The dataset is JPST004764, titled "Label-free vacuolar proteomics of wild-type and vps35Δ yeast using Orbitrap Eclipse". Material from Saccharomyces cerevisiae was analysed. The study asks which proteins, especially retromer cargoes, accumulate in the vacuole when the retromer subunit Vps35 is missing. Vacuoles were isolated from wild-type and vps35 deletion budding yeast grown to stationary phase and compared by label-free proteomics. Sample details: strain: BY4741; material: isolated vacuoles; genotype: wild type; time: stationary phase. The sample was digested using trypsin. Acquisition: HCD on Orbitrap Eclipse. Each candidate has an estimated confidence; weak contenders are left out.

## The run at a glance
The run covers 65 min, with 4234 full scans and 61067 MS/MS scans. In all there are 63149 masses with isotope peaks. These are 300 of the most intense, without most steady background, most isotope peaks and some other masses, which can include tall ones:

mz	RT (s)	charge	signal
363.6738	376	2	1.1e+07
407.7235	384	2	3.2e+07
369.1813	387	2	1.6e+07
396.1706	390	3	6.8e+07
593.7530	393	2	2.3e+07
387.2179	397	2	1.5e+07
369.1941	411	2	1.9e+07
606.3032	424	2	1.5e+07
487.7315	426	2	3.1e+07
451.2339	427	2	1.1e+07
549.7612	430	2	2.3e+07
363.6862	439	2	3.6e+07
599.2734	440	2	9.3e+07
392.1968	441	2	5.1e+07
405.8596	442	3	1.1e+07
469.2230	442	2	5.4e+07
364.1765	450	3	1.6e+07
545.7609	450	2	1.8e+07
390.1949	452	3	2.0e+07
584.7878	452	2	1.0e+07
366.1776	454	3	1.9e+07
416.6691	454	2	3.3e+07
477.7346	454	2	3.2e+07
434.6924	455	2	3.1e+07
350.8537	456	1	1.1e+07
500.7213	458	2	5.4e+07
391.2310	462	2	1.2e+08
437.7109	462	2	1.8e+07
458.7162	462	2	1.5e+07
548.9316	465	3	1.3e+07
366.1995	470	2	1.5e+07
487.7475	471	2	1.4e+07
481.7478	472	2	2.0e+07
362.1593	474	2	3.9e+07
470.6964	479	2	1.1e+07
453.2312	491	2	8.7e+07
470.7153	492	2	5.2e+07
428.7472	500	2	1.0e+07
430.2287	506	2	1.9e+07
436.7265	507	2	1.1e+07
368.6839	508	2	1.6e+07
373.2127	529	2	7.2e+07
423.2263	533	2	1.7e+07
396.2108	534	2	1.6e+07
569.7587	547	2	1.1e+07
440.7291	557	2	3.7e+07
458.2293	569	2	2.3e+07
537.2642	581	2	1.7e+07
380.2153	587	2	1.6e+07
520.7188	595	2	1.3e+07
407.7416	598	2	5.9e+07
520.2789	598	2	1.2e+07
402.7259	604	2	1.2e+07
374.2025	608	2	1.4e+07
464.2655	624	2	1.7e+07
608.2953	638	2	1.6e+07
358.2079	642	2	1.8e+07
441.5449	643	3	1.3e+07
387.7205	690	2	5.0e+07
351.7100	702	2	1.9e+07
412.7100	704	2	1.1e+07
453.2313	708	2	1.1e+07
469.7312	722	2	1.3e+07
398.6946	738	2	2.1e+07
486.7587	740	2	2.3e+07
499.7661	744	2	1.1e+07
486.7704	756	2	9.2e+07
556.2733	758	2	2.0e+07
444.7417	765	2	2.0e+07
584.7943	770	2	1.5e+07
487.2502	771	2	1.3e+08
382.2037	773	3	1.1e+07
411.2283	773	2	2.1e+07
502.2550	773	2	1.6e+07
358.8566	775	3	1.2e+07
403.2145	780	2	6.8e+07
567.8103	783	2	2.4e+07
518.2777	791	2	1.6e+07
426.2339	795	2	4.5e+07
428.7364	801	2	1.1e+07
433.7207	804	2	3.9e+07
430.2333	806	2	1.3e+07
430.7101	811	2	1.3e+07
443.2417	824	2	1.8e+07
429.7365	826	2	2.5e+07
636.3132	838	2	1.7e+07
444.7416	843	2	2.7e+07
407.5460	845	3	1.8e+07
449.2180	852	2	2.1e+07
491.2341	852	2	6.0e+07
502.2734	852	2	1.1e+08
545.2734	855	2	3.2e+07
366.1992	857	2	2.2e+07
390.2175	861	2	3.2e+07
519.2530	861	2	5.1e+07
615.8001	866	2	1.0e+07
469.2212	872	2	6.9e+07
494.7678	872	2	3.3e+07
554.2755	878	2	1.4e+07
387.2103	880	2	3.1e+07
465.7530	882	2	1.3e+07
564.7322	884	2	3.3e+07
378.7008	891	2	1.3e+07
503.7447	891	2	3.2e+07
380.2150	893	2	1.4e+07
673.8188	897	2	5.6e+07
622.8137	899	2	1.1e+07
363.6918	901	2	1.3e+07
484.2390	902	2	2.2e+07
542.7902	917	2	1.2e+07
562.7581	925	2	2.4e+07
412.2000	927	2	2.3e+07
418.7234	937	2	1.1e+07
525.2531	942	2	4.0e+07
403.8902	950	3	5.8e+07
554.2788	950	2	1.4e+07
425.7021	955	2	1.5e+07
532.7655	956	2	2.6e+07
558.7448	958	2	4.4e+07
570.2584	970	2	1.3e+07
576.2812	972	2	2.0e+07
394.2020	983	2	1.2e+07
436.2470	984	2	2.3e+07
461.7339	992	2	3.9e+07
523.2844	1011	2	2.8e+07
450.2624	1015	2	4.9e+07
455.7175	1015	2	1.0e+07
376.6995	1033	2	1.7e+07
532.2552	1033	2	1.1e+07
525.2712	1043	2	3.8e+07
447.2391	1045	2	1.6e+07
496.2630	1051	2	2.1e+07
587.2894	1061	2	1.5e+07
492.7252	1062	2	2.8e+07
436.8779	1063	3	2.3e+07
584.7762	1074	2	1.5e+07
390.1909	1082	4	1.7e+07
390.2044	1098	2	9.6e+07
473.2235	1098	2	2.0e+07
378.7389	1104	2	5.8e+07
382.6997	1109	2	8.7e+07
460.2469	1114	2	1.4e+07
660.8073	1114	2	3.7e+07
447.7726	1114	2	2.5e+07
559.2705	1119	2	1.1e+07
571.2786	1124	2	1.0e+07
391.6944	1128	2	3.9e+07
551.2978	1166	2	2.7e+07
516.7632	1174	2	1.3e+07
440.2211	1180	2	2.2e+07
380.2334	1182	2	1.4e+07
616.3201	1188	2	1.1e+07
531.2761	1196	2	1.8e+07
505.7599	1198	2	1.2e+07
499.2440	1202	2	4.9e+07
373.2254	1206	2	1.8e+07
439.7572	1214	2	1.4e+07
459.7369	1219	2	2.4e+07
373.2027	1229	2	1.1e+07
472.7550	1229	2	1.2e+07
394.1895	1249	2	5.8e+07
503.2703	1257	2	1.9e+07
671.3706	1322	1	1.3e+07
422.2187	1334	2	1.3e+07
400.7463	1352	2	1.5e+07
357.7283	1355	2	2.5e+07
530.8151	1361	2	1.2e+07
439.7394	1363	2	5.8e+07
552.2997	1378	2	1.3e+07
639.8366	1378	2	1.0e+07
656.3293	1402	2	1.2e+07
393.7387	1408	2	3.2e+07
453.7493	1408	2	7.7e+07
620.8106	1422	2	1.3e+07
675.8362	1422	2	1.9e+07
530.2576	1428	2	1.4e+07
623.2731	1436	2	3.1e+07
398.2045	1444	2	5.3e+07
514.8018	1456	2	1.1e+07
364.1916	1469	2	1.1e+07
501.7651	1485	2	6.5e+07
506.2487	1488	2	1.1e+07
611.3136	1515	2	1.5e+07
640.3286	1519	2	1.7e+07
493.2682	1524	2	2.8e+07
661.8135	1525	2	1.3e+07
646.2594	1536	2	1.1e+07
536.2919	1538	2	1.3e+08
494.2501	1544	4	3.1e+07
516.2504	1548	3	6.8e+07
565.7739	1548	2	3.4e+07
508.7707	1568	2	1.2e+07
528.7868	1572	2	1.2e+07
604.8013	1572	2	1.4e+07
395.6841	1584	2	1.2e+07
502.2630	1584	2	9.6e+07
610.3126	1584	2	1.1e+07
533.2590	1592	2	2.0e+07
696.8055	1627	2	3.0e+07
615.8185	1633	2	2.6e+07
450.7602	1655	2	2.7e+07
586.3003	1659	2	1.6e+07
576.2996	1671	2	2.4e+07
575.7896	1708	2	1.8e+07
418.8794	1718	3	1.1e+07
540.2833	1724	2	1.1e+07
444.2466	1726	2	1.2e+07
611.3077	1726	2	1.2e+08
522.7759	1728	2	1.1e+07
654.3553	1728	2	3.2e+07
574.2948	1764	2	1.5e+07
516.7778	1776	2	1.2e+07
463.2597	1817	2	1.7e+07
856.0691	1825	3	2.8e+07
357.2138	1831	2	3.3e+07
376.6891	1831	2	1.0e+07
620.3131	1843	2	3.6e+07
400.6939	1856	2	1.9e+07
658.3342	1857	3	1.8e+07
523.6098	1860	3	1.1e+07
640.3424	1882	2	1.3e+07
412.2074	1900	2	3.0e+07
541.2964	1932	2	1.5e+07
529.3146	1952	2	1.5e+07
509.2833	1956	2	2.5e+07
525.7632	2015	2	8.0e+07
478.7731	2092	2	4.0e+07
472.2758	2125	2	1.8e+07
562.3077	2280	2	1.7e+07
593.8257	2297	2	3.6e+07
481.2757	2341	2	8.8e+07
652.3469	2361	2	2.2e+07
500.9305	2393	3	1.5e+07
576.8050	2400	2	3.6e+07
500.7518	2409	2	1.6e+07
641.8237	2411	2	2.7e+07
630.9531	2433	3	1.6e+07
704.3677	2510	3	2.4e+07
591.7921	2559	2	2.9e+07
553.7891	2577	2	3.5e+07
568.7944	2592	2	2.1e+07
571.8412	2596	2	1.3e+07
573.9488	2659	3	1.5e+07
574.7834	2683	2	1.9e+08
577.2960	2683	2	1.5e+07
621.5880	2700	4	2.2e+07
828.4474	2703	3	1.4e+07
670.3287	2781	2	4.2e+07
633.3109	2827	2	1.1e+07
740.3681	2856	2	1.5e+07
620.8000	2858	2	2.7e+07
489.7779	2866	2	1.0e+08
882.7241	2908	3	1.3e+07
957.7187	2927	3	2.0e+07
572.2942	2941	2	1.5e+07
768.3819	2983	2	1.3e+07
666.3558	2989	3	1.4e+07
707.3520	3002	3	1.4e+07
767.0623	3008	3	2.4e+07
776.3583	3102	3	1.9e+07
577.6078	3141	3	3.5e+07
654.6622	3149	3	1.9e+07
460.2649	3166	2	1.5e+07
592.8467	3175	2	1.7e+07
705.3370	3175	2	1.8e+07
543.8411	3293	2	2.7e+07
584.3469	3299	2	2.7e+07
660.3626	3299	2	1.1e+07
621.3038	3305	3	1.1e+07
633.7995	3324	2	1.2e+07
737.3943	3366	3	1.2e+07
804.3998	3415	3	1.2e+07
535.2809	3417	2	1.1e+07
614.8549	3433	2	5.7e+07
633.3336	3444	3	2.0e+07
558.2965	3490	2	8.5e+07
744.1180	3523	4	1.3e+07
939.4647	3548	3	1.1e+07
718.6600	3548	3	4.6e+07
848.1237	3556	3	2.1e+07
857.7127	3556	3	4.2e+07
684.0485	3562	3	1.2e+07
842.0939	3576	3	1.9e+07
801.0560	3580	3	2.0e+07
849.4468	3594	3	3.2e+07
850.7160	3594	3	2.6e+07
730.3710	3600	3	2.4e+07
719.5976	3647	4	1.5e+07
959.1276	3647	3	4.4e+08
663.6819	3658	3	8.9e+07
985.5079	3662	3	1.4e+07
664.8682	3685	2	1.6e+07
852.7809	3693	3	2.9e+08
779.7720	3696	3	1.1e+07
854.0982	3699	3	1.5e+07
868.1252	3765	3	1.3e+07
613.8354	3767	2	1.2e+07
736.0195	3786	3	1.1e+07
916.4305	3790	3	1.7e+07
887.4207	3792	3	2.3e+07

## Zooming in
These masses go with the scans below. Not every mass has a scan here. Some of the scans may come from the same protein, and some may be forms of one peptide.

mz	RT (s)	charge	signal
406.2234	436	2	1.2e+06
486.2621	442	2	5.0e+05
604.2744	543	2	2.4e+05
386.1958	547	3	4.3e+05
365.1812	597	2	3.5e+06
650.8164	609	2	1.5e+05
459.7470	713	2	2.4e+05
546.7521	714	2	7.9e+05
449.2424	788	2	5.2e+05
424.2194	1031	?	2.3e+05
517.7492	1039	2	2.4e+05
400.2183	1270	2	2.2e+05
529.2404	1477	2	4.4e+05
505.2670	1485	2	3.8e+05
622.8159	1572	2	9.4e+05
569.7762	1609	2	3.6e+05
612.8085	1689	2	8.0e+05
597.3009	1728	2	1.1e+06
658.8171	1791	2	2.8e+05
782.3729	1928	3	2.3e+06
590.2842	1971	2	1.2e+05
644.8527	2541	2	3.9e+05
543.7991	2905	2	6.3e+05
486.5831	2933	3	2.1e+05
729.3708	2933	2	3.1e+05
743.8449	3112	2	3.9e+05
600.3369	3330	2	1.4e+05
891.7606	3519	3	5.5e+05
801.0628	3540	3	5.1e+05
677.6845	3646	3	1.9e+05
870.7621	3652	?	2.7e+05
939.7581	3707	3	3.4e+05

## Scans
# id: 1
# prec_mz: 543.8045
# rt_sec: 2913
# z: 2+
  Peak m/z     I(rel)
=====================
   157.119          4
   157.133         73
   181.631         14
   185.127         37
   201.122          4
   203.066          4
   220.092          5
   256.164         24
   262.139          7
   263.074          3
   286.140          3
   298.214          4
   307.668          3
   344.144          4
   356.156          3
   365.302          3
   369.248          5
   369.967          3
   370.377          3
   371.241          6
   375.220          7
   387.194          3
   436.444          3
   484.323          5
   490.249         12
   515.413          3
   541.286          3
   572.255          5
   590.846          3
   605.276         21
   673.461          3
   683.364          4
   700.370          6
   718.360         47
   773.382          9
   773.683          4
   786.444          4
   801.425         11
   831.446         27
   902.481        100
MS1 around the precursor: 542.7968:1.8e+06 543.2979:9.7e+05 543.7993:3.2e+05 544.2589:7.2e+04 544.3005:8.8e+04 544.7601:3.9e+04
Leading candidate: AIALLDDLDK, secure, 99%
Peak annotations: 902.48 y8, 157.13 a2, 718.36 y6, 185.13 b2, 831.45 y7, 256.16 b3, 605.28 y5, 490.25 y4, 262.14 y2, 375.22 y3, 369.25 b4, 344.14 int(LDD), 298.21 int(IAL)

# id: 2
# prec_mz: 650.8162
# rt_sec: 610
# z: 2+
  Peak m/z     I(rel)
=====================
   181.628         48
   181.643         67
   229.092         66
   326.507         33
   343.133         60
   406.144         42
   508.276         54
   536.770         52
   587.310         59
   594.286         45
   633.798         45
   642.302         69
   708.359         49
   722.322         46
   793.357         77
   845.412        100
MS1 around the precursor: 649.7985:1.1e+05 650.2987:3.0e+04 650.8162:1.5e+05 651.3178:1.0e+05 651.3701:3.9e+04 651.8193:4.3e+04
Leading candidate: NNNLHEAPTYK, secure, 99%
Peak annotations: 845.41 y7, 793.36 b7, 642.30 p-NH3^2+, 229.09 b2, 343.13 b3, 508.28 y4, 536.77 y9^2+, 708.36 y6, 722.32 b6

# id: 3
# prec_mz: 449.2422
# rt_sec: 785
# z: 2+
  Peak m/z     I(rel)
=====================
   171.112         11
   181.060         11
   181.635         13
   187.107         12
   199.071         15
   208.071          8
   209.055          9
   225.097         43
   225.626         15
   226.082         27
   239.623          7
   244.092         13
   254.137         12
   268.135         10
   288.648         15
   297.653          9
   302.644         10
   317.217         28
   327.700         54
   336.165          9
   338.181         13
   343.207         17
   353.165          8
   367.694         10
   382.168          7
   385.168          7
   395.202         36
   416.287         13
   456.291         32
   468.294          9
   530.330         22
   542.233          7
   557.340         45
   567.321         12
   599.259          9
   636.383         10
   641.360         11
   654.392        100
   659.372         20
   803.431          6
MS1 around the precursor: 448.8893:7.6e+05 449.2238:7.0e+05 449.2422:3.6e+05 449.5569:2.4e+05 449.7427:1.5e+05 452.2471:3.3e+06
Leading candidate: ENPTLRPA, secure, 99%
Peak annotations: 654.39 y6, 327.70 y6^2+, 557.34 y5, 456.29 y4, 226.08 b2-H2O, 343.21 y3, 244.09 b2, 187.11 y2, 636.38 y6-H2O, 468.29 int(PTLR)

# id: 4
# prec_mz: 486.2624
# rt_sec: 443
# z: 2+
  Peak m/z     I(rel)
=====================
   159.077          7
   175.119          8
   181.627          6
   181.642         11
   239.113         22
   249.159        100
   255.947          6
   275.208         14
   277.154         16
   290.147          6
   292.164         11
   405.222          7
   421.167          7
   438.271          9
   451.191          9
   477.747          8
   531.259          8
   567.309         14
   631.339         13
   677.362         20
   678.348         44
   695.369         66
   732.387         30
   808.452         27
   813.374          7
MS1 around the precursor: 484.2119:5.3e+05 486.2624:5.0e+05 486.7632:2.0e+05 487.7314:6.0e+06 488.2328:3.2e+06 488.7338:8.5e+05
Leading candidate: YIQEYKK, secure, 99%
Peak annotations: 249.16 a2, 695.37 y5, 678.35 y5-NH3, 808.45 y6, 677.36 y5-H2O, 277.15 b2, 567.31 y4, 275.21 y2, 292.16 int(YK), 438.27 y3, 477.75 p-NH3^2+, 421.17 int(QEY)

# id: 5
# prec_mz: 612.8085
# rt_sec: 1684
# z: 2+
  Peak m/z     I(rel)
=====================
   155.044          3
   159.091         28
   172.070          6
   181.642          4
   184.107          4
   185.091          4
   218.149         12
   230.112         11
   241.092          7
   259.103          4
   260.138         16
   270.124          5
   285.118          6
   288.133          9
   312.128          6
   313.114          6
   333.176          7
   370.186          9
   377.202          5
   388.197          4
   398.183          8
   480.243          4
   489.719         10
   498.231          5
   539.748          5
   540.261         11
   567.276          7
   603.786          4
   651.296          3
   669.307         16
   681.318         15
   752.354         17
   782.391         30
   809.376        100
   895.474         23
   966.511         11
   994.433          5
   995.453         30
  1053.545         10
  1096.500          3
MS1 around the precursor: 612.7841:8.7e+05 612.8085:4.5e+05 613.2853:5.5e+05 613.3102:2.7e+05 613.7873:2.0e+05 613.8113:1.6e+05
Leading candidate: GNSALLEYTEK, secure, 99%
Peak annotations: 782.39 y6, 895.47 y7, 669.31 y5, 540.26 y4, 966.51 y8, 1053.55 y9, 241.09 b3-H2O, 172.07 b2, 313.11 b4-NH3, 312.13 b4-H2O, 377.20 y3, 259.10 b3, 155.04 b2-NH3, 651.30 y5-H2O
Probably co-isolated: GATWGANSFDAK/2 at m/z 612.78, with 218.15 y2, 230.11 b3, 333.18 y3, 480.24 y4, 567.28 y5, 681.32 y6, 752.35 y7, 809.38 y8, 995.45 y9, 1096.50 y10

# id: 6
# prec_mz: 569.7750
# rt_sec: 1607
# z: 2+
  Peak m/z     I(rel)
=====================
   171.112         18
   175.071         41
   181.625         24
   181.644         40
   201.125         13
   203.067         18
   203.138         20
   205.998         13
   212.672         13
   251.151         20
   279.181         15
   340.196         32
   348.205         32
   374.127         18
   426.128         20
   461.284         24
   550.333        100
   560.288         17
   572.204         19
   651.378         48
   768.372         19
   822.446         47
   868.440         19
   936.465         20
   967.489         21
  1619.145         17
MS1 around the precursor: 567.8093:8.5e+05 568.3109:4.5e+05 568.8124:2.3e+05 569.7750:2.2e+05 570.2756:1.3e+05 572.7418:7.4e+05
Leading candidate: DSNGNTPLHIA, secure, 99%
Peak annotations: 550.33 y5, 651.38 y6, 822.45 y8, 175.07 a2, 340.20 y3, 461.28 int(PLHI), 251.15 int(LH), 203.14 y2, 203.07 b2, 374.13 b4

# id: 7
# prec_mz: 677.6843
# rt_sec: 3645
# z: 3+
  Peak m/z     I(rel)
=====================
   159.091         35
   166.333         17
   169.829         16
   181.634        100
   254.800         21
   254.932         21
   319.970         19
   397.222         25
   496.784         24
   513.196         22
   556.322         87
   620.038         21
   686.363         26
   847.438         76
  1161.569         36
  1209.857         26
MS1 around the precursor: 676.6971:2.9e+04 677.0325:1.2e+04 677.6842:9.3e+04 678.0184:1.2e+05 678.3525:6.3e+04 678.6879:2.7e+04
Leading candidate: GFQEVVPIWQGSFPAVNR, uncertain, 60% / another sequence or form, uncertain, 40%
Peak annotations: 556.32 y5, 847.44 y8, 1161.57 y10, 159.09 W immonium, 686.36 y12^2+, 397.22 int(PIW)

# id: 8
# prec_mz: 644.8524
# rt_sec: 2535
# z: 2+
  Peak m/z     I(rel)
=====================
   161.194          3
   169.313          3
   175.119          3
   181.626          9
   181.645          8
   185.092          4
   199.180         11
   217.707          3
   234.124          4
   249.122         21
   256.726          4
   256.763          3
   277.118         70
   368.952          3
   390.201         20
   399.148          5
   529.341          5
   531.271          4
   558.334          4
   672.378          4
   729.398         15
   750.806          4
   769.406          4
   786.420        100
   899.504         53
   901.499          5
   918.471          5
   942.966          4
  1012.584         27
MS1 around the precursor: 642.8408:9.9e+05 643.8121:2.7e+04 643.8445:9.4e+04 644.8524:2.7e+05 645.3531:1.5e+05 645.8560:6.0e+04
Leading candidate: FEIIGGNNGVIR, secure, 99%
Peak annotations: 786.42 y8, 277.12 b2, 899.50 y9, 1012.58 y10, 249.12 a2, 390.20 b3, 729.40 y7, 672.38 y6, 558.33 y5, 175.12 y1

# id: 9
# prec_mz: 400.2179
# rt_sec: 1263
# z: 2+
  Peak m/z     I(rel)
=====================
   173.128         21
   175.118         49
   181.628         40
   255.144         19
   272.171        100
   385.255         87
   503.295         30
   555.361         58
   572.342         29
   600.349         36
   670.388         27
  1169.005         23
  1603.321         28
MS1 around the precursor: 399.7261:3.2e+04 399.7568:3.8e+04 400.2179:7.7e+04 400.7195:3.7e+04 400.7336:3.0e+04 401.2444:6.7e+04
Leading candidate: EDGLIPR, secure, 99%
Peak annotations: 272.17 y2, 385.26 y3, 555.36 y5, 175.12 y1, 670.39 y6, 255.14 y2-NH3

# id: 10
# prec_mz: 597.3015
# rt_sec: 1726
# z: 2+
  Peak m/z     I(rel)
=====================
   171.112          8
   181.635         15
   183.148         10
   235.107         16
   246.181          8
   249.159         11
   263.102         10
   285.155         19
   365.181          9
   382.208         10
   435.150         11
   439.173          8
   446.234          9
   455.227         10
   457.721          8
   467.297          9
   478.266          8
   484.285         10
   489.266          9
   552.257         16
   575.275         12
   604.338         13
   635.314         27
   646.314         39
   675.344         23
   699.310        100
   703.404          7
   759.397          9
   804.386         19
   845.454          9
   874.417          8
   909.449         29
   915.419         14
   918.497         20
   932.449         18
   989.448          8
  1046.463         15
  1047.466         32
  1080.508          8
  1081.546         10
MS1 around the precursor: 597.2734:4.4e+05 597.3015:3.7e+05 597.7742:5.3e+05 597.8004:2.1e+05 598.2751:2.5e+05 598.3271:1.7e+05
Leading candidate: IGNPLPGM[Oxidation]HIE, secure, 98%
Peak annotations: 699.31 y6, 909.45 y8, 635.31 y6-CH4SO, 285.16 b3, 552.26 int(PGM[Oxidation]HI), 455.23 y8^2+, 382.21 b4, 845.45 y8-CH4SO, 365.18 b4-NH3, 1080.51 y10, 171.11 b2, 439.17 int(PGM[Oxidation]H), 478.27 b5-NH3

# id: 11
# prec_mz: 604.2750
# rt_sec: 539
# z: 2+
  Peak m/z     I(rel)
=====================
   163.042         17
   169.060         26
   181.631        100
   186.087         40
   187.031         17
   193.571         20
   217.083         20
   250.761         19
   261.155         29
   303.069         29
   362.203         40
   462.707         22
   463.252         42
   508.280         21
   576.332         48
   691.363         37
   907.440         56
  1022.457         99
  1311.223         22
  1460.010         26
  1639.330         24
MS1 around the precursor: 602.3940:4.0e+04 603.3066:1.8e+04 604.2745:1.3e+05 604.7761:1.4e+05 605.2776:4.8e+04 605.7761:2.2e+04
Leading candidate: ANDSEDLTTNK, secure, 99%
Peak annotations: 1022.46 y9, 907.44 y8, 576.33 y5, 463.25 y4, 186.09 b2, 362.20 y3, 691.36 y6, 261.16 y2, 169.06 b2-NH3, 217.08 int(SE)

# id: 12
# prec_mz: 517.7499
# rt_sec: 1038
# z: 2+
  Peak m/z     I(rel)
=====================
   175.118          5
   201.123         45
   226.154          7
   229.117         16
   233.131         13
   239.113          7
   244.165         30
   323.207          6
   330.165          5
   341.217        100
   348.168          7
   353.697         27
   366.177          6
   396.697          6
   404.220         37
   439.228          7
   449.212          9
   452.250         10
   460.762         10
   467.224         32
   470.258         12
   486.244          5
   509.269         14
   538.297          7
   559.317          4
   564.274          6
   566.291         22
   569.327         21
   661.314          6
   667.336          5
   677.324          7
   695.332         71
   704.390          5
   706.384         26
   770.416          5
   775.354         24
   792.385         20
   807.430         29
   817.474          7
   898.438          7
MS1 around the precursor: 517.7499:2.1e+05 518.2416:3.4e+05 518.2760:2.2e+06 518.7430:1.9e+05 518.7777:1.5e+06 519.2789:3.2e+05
Leading candidate: NEM[Oxidation]LQIDR, uncertain, 60% / another sequence or form, uncertain, 40%
Peak annotations: 175.12 y1
Probably co-isolated: DLTHVEPPK/2 at m/z 518.28, with 229.12 b2, 244.17 y2, 330.17 b3, 341.22 y3, 467.22 b4, 470.26 y4, 566.29 b5, 569.33 y5, 695.33 b6, 706.38 y6, 792.39 b7, 807.43 y7

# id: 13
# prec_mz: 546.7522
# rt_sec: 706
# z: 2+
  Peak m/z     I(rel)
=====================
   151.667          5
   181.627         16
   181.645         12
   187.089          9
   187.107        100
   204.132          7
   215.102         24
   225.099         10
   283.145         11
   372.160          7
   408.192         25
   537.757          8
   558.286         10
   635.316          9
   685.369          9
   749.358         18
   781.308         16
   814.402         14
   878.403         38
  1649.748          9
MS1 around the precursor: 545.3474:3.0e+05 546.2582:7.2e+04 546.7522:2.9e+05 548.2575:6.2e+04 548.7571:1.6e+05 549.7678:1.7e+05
Leading candidate: DVENNLNM[Oxidation]K, secure, 99%
Peak annotations: 187.11 a2, 878.40 y7, 408.19 y3, 215.10 b2, 749.36 y6, 814.40 y7-CH4SO, 635.32 y5

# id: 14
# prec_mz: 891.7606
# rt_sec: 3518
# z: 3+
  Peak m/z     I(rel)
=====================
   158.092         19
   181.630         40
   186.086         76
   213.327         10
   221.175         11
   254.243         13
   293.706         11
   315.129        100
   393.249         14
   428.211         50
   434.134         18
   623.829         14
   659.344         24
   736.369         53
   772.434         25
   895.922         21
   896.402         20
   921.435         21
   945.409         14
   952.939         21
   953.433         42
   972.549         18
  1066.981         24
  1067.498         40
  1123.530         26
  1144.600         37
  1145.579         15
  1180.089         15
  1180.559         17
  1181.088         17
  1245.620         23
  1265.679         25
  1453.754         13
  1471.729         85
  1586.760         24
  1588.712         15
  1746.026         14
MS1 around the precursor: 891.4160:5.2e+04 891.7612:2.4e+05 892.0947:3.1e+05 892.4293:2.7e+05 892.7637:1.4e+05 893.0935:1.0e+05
Leading candidate: NAELLDINGM[Oxidation]DPETGDTVLHEFVK, secure, 99%
Peak annotations: 315.13 b3, 1471.73 y13, 186.09 b2, 736.37 y13^2+, 428.21 b4, 953.43 y17^2+ 13C, 1067.50 b20-H2O^2+, 1144.60 y10, 1123.53 y20^2+, 772.43 y6, 659.34 y5, 1066.98 y19^2+, 1586.76 y14, 895.92 y16^2+, 952.94 y17^2+, 158.09 a2, 434.13 int(NGM[Oxidation]D), 972.55 y8, 1180.09 y21^2+, 393.25 y3, 1453.75 y13-H2O

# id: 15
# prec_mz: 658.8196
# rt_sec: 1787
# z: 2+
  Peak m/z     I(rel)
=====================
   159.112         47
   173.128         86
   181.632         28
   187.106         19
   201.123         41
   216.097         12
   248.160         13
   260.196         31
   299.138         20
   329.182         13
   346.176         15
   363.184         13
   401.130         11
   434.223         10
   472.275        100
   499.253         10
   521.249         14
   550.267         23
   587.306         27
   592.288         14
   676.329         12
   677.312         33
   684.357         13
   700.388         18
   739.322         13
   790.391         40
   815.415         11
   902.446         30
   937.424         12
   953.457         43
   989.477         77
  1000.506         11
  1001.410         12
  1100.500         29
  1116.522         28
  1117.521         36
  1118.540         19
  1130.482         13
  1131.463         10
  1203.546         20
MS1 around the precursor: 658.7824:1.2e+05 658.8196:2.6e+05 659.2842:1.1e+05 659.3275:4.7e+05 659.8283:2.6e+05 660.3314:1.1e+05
Leading candidate: LSYYIDQADTK, secure, 99%
Peak annotations: 173.13 a2, 953.46 y8, 201.12 b2, 790.39 y7, 1117.52 y9 13C, 677.31 y6, 1116.52 y9, 1203.55 y10, 346.18 b3-H2O, 248.16 y2, 363.18 y3, 937.42 b8-NH3, 434.22 y4

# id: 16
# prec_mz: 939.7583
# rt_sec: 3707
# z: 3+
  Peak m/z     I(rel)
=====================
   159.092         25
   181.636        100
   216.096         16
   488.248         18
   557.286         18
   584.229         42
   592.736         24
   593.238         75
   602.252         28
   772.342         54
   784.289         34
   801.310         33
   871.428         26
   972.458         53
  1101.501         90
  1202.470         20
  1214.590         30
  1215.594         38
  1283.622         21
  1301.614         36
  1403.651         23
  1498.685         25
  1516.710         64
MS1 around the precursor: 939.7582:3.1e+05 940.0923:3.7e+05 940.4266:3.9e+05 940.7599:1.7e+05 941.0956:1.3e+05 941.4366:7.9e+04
Leading candidate: QQHDEYWNTVNTSIETVSEFFDK, probable, 90%
Peak annotations: 1101.50 y9, 593.24 b9-NH3^2+, 1516.71 y13, 772.34 y6, 972.46 y8, 1215.59 y10 13C, 1301.61 y11, 784.29 b6-NH3, 801.31 b6, 1214.59 y10, 871.43 y7, 1498.69 y13-H2O, 159.09 W immonium, 592.74 b9-H2O^2+, 1283.62 y11-H2O, 1202.47 b9, 216.10 int(NT)

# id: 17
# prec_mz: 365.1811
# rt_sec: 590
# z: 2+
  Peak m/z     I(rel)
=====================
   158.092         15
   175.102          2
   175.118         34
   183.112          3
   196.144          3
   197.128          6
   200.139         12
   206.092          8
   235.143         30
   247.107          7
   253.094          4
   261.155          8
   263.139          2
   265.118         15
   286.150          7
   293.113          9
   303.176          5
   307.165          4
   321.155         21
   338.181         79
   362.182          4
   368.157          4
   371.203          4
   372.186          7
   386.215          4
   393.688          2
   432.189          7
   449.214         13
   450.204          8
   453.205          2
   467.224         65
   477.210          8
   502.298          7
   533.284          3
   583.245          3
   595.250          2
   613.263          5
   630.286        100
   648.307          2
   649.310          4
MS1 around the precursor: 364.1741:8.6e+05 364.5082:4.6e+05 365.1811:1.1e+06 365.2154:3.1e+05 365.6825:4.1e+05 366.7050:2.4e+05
Leading candidate: no reliable match

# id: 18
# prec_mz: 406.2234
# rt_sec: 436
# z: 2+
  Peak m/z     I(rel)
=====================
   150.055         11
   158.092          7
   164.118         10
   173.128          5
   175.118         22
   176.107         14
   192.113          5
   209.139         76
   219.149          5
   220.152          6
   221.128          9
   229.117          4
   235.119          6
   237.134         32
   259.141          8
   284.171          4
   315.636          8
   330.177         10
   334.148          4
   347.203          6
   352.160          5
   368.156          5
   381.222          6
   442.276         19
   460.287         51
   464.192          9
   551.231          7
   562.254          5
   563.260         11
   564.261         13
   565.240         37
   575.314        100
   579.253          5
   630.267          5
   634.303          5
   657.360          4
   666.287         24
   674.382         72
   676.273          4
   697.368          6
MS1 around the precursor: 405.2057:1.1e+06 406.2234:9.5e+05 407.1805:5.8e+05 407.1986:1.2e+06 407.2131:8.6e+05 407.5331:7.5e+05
Leading candidate: HVDIATR, secure, 99%
Peak annotations: 575.31 y5, 209.14 a2, 674.38 y6, 460.29 y4, 237.13 b2, 175.12 y1, 442.28 y4-H2O, 330.18 y3-NH3, 259.14 y2-NH3, 158.09 y1-NH3, 347.20 y3, 352.16 b3, 657.36 y6-NH3, 229.12 int(DI), 334.15 b3-H2O

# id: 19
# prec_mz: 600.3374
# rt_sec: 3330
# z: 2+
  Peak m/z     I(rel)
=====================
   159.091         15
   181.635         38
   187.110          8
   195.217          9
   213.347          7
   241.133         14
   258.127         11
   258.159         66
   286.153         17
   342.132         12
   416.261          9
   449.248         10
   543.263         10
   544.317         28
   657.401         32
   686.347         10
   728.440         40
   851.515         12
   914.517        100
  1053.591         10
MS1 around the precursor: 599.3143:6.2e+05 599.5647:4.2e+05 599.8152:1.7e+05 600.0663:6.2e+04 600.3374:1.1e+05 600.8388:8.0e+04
Leading candidate: WVWAIQGAIR, secure, 99%
Peak annotations: 914.52 y8, 258.16 a2, 728.44 y7, 657.40 y6, 544.32 y5, 286.15 b2, 159.09 W immonium, 449.25 y8-NH3^2+, 543.26 b4, 416.26 y4

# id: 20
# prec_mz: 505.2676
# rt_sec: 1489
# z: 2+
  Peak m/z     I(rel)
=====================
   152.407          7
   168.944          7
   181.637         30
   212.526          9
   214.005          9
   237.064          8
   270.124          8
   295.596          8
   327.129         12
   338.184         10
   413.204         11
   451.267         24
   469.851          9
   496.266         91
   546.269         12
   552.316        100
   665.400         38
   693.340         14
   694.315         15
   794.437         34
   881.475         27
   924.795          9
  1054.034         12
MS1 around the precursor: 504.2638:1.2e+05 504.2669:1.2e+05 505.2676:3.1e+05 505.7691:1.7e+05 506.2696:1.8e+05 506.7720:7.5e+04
Leading candidate: QSEITLYR, secure, 99%
Peak annotations: 552.32 y4, 496.27 p-H2O^2+, 665.40 y5, 794.44 y6, 881.48 y7, 451.27 y3, 327.13 b3-H2O, 338.18 y2

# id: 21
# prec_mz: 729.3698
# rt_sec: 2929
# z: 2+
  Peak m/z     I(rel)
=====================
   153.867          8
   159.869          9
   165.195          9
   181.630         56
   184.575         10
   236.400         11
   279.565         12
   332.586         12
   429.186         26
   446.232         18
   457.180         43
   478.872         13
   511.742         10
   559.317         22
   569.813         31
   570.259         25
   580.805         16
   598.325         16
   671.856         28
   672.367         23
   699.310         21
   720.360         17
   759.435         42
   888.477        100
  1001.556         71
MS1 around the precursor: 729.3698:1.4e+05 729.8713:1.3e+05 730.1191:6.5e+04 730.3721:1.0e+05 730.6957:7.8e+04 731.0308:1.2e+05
Leading candidate: DFGHLESILSSPR, secure, 99%
Peak annotations: 888.48 y8, 1001.56 y9, 457.18 b4, 759.44 y7, 569.81 y10^2+, 671.86 y12^2+, 429.19 a4, 570.26 b5, 559.32 y5, 699.31 b6, 446.23 y4, 720.36 p-H2O^2+, 598.33 y11^2+

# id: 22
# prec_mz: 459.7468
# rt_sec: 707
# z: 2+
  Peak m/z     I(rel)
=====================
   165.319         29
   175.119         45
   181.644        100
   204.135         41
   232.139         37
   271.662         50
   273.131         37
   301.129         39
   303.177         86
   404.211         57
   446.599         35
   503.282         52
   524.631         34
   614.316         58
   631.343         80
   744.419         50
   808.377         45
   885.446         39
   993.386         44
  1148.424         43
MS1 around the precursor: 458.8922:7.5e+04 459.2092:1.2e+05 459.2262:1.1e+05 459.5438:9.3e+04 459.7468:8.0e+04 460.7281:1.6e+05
Leading candidate: none found

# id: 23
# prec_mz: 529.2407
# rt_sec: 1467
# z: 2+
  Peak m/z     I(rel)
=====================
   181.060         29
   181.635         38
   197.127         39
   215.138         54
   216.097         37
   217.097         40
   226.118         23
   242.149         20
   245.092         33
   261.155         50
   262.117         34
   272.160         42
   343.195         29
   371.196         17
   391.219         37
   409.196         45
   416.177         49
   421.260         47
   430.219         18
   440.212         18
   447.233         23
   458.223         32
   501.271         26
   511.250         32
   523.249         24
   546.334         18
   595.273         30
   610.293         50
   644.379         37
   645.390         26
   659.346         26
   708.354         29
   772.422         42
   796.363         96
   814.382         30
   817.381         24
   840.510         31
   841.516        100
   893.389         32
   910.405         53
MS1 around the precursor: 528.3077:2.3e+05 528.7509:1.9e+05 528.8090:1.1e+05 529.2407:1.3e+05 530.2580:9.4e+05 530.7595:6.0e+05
Leading candidate: FNGEYWNK, secure, 99%
Peak annotations: 796.36 y6, 910.41 y7, 610.29 y4, 261.16 y2, 262.12 b2, 245.09 b2-NH3, 893.39 y7-NH3, 447.23 y3

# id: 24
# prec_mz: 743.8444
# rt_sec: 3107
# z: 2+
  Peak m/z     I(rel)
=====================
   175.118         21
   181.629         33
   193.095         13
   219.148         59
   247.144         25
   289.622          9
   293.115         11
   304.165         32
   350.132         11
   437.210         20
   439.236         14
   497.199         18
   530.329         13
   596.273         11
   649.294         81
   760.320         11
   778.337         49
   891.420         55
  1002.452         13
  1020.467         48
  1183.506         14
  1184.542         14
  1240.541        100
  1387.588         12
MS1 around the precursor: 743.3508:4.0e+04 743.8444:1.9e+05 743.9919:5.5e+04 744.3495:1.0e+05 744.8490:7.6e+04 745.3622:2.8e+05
Leading candidate: VFGYEIEPDFDR, secure, 99%
Peak annotations: 1240.54 y10, 649.29 y5, 219.15 a2, 891.42 y7, 778.34 y6, 1020.47 y8, 304.17 b3, 247.14 b2, 175.12 y1, 437.21 y3, 497.20 int(FGYE), 1183.51 y9, 1002.45 y8-H2O, 760.32 y6-H2O, 350.13 int(GYE), 293.12 int(YE), 596.27 b5

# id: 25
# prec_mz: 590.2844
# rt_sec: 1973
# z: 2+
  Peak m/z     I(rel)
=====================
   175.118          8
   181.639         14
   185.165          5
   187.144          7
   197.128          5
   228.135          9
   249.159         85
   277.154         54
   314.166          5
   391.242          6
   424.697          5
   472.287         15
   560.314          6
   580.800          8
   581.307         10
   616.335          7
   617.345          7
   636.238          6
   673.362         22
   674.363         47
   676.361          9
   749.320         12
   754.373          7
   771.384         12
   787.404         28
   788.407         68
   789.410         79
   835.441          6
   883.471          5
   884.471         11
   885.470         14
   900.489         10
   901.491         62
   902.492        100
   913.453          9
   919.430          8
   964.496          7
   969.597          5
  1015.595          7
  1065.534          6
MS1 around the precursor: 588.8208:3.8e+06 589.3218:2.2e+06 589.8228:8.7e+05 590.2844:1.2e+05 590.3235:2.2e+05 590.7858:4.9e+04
Leading candidate: unassigned

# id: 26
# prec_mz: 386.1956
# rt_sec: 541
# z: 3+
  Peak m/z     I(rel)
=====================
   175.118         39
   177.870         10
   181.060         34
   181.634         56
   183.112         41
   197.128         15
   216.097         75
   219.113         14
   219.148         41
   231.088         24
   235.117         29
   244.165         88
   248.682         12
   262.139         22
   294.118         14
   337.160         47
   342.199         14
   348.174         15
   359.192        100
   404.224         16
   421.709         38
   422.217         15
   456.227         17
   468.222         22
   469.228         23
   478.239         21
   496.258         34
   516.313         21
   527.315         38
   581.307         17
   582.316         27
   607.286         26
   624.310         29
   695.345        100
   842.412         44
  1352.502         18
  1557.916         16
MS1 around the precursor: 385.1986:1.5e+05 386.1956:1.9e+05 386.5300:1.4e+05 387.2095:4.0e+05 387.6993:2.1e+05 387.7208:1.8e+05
Leading candidate: SQVFAQHPDK, secure, 99%
Peak annotations: 695.35 y6, 359.19 y3, 216.10 b2, 337.16 int(AQH), 842.41 y7, 421.71 y7^2+, 235.12 int(HP), 624.31 y5, 607.29 y5-NH3, 262.14 y2, 478.24 y4-H2O, 348.17 y6^2+, 219.11 int(FA)

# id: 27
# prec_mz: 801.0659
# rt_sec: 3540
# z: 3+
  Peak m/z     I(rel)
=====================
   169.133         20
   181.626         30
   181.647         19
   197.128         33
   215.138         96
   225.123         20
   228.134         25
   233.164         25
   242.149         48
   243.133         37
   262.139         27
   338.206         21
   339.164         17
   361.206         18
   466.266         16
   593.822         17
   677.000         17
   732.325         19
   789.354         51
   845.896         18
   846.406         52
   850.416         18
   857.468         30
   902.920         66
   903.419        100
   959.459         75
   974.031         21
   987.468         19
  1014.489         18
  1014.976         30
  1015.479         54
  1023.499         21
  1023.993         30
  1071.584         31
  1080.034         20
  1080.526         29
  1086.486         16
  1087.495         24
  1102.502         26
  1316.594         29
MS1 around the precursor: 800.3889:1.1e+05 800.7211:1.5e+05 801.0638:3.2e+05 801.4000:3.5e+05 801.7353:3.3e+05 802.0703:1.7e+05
Leading candidate: EILQLNLNFDVDHSDSSLVDK, secure, 99%
Peak annotations: 903.42 y16^2+ 13C, 215.14 a2, 959.46 y17^2+, 902.92 y16^2+, 1015.48 y18-NH3^2+ 13C, 789.35 y14^2+, 242.15 int(LQ), 243.13 b2, 1023.99 y18^2+ 13C, 1014.98 y18-NH3^2+, 1316.59 y12, 262.14 y2, 1102.50 y10, 228.13 int(LN), 338.21 b3-H2O, 1023.50 y18^2+, 225.12 b2-H2O, 1080.03 y19^2+, 987.47 y9, 732.33 y13^2+, 850.42 y8, 1014.49 y18-H2O^2+, 845.90 y15^2+, 361.21 y3, 466.27 b4-H2O

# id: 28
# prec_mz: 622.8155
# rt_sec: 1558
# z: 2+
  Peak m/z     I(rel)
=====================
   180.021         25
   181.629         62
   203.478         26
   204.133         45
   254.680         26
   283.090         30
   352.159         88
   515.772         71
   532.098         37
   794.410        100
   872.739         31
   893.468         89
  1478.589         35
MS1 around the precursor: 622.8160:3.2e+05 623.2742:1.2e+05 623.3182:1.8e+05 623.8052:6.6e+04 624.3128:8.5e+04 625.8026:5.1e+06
Leading candidate: DVHVSFPSTAGK, probable, 90%
Peak annotations: 893.47 y9, 352.16 b3, 515.77 y10^2+, 204.13 y2

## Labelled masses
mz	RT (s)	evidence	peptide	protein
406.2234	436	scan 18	HVDIATR	PEP8
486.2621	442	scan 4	YIQEYKK	ABF2
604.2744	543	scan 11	ANDSEDLTTNK	SWH1
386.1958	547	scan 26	SQVFAQHPDK	ABF2
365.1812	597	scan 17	no label	-
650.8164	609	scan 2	NNNLHEAPTYK	SWH1
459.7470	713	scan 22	no label	-
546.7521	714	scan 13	DVENNLNM[Oxidation]K	HIS4
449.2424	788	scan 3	ENPTLRPA	ABF2
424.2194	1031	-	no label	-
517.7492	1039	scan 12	NEM[Oxidation]LQIDR (uncertain)	NPL4, if the peptide is right
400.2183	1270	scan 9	EDGLIPR	NPL4
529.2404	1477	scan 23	FNGEYWNK	SWH1
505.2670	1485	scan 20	QSEITLYR	PEP8
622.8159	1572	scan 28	DVHVSFPSTAGK	SWP1
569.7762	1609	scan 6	DSNGNTPLHIA	SWH1
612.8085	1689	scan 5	GNSALLEYTEK	HIS4
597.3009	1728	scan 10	IGNPLPGM[Oxidation]HIE	ABP1
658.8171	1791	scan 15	LSYYIDQADTK	SWH1
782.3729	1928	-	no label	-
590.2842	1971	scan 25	no label	-
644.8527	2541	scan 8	FEIIGGNNGVIR	SWH1
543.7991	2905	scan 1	AIALLDDLDK	NOP58
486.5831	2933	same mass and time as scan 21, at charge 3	DFGHLESILSSPR	SWH1
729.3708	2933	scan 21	DFGHLESILSSPR	SWH1
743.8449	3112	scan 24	VFGYEIEPDFDR	SVP26
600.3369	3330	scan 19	WVWAIQGAIR	SWH1
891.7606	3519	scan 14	NAELLDINGM[Oxidation]DPETGDTVLHEFVK	SWH1
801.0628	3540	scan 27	EILQLNLNFDVDHSDSSLVDK	SWP1
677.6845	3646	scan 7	GFQEVVPIWQGSFPAVNR (uncertain)	INP54, if the peptide is right
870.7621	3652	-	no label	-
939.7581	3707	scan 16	QQHDEYWNTVNTSIETVSEFFDK	SWH1

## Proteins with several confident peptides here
- Scans 2, 6, 8, 11, 14, 15, 16, 19, 21 and 23: 10 peptides of Oxysterol-binding protein homolog 1 (SWH1, P35845). These scans cover residues 94-104, 170-206, 275-285, 311-321, 345-356, 370-379, 580-602, 729-739 and 1168-1175 of its 1188 residues.
- Scans 3, 4 and 26: 3 peptides of ARS-binding factor 2, mitochondrial (ABF2, Q02486). These scans cover residues 64-71, 132-141 and 165-171 of its 183 residues.
- Scans 5 and 13: 2 peptides of Histidine biosynthesis trifunctional protein (HIS4, P00815). These scans cover residues 319-327 and 399-409 of its 799 residues.
- Scans 18 and 20: 2 peptides of Carboxypeptidase Y-deficient protein 8 (PEP8, P40335). These scans cover residues 23-29 and 370-377 of its 379 residues.
- Scans 27 and 28: 2 peptides of Dolichyl-diphosphooligosaccharide--protein glycosyltransferase subunit SWP1 (SWP1, Q02795). These scans cover residues 24-35 and 153-173 of its 286 residues.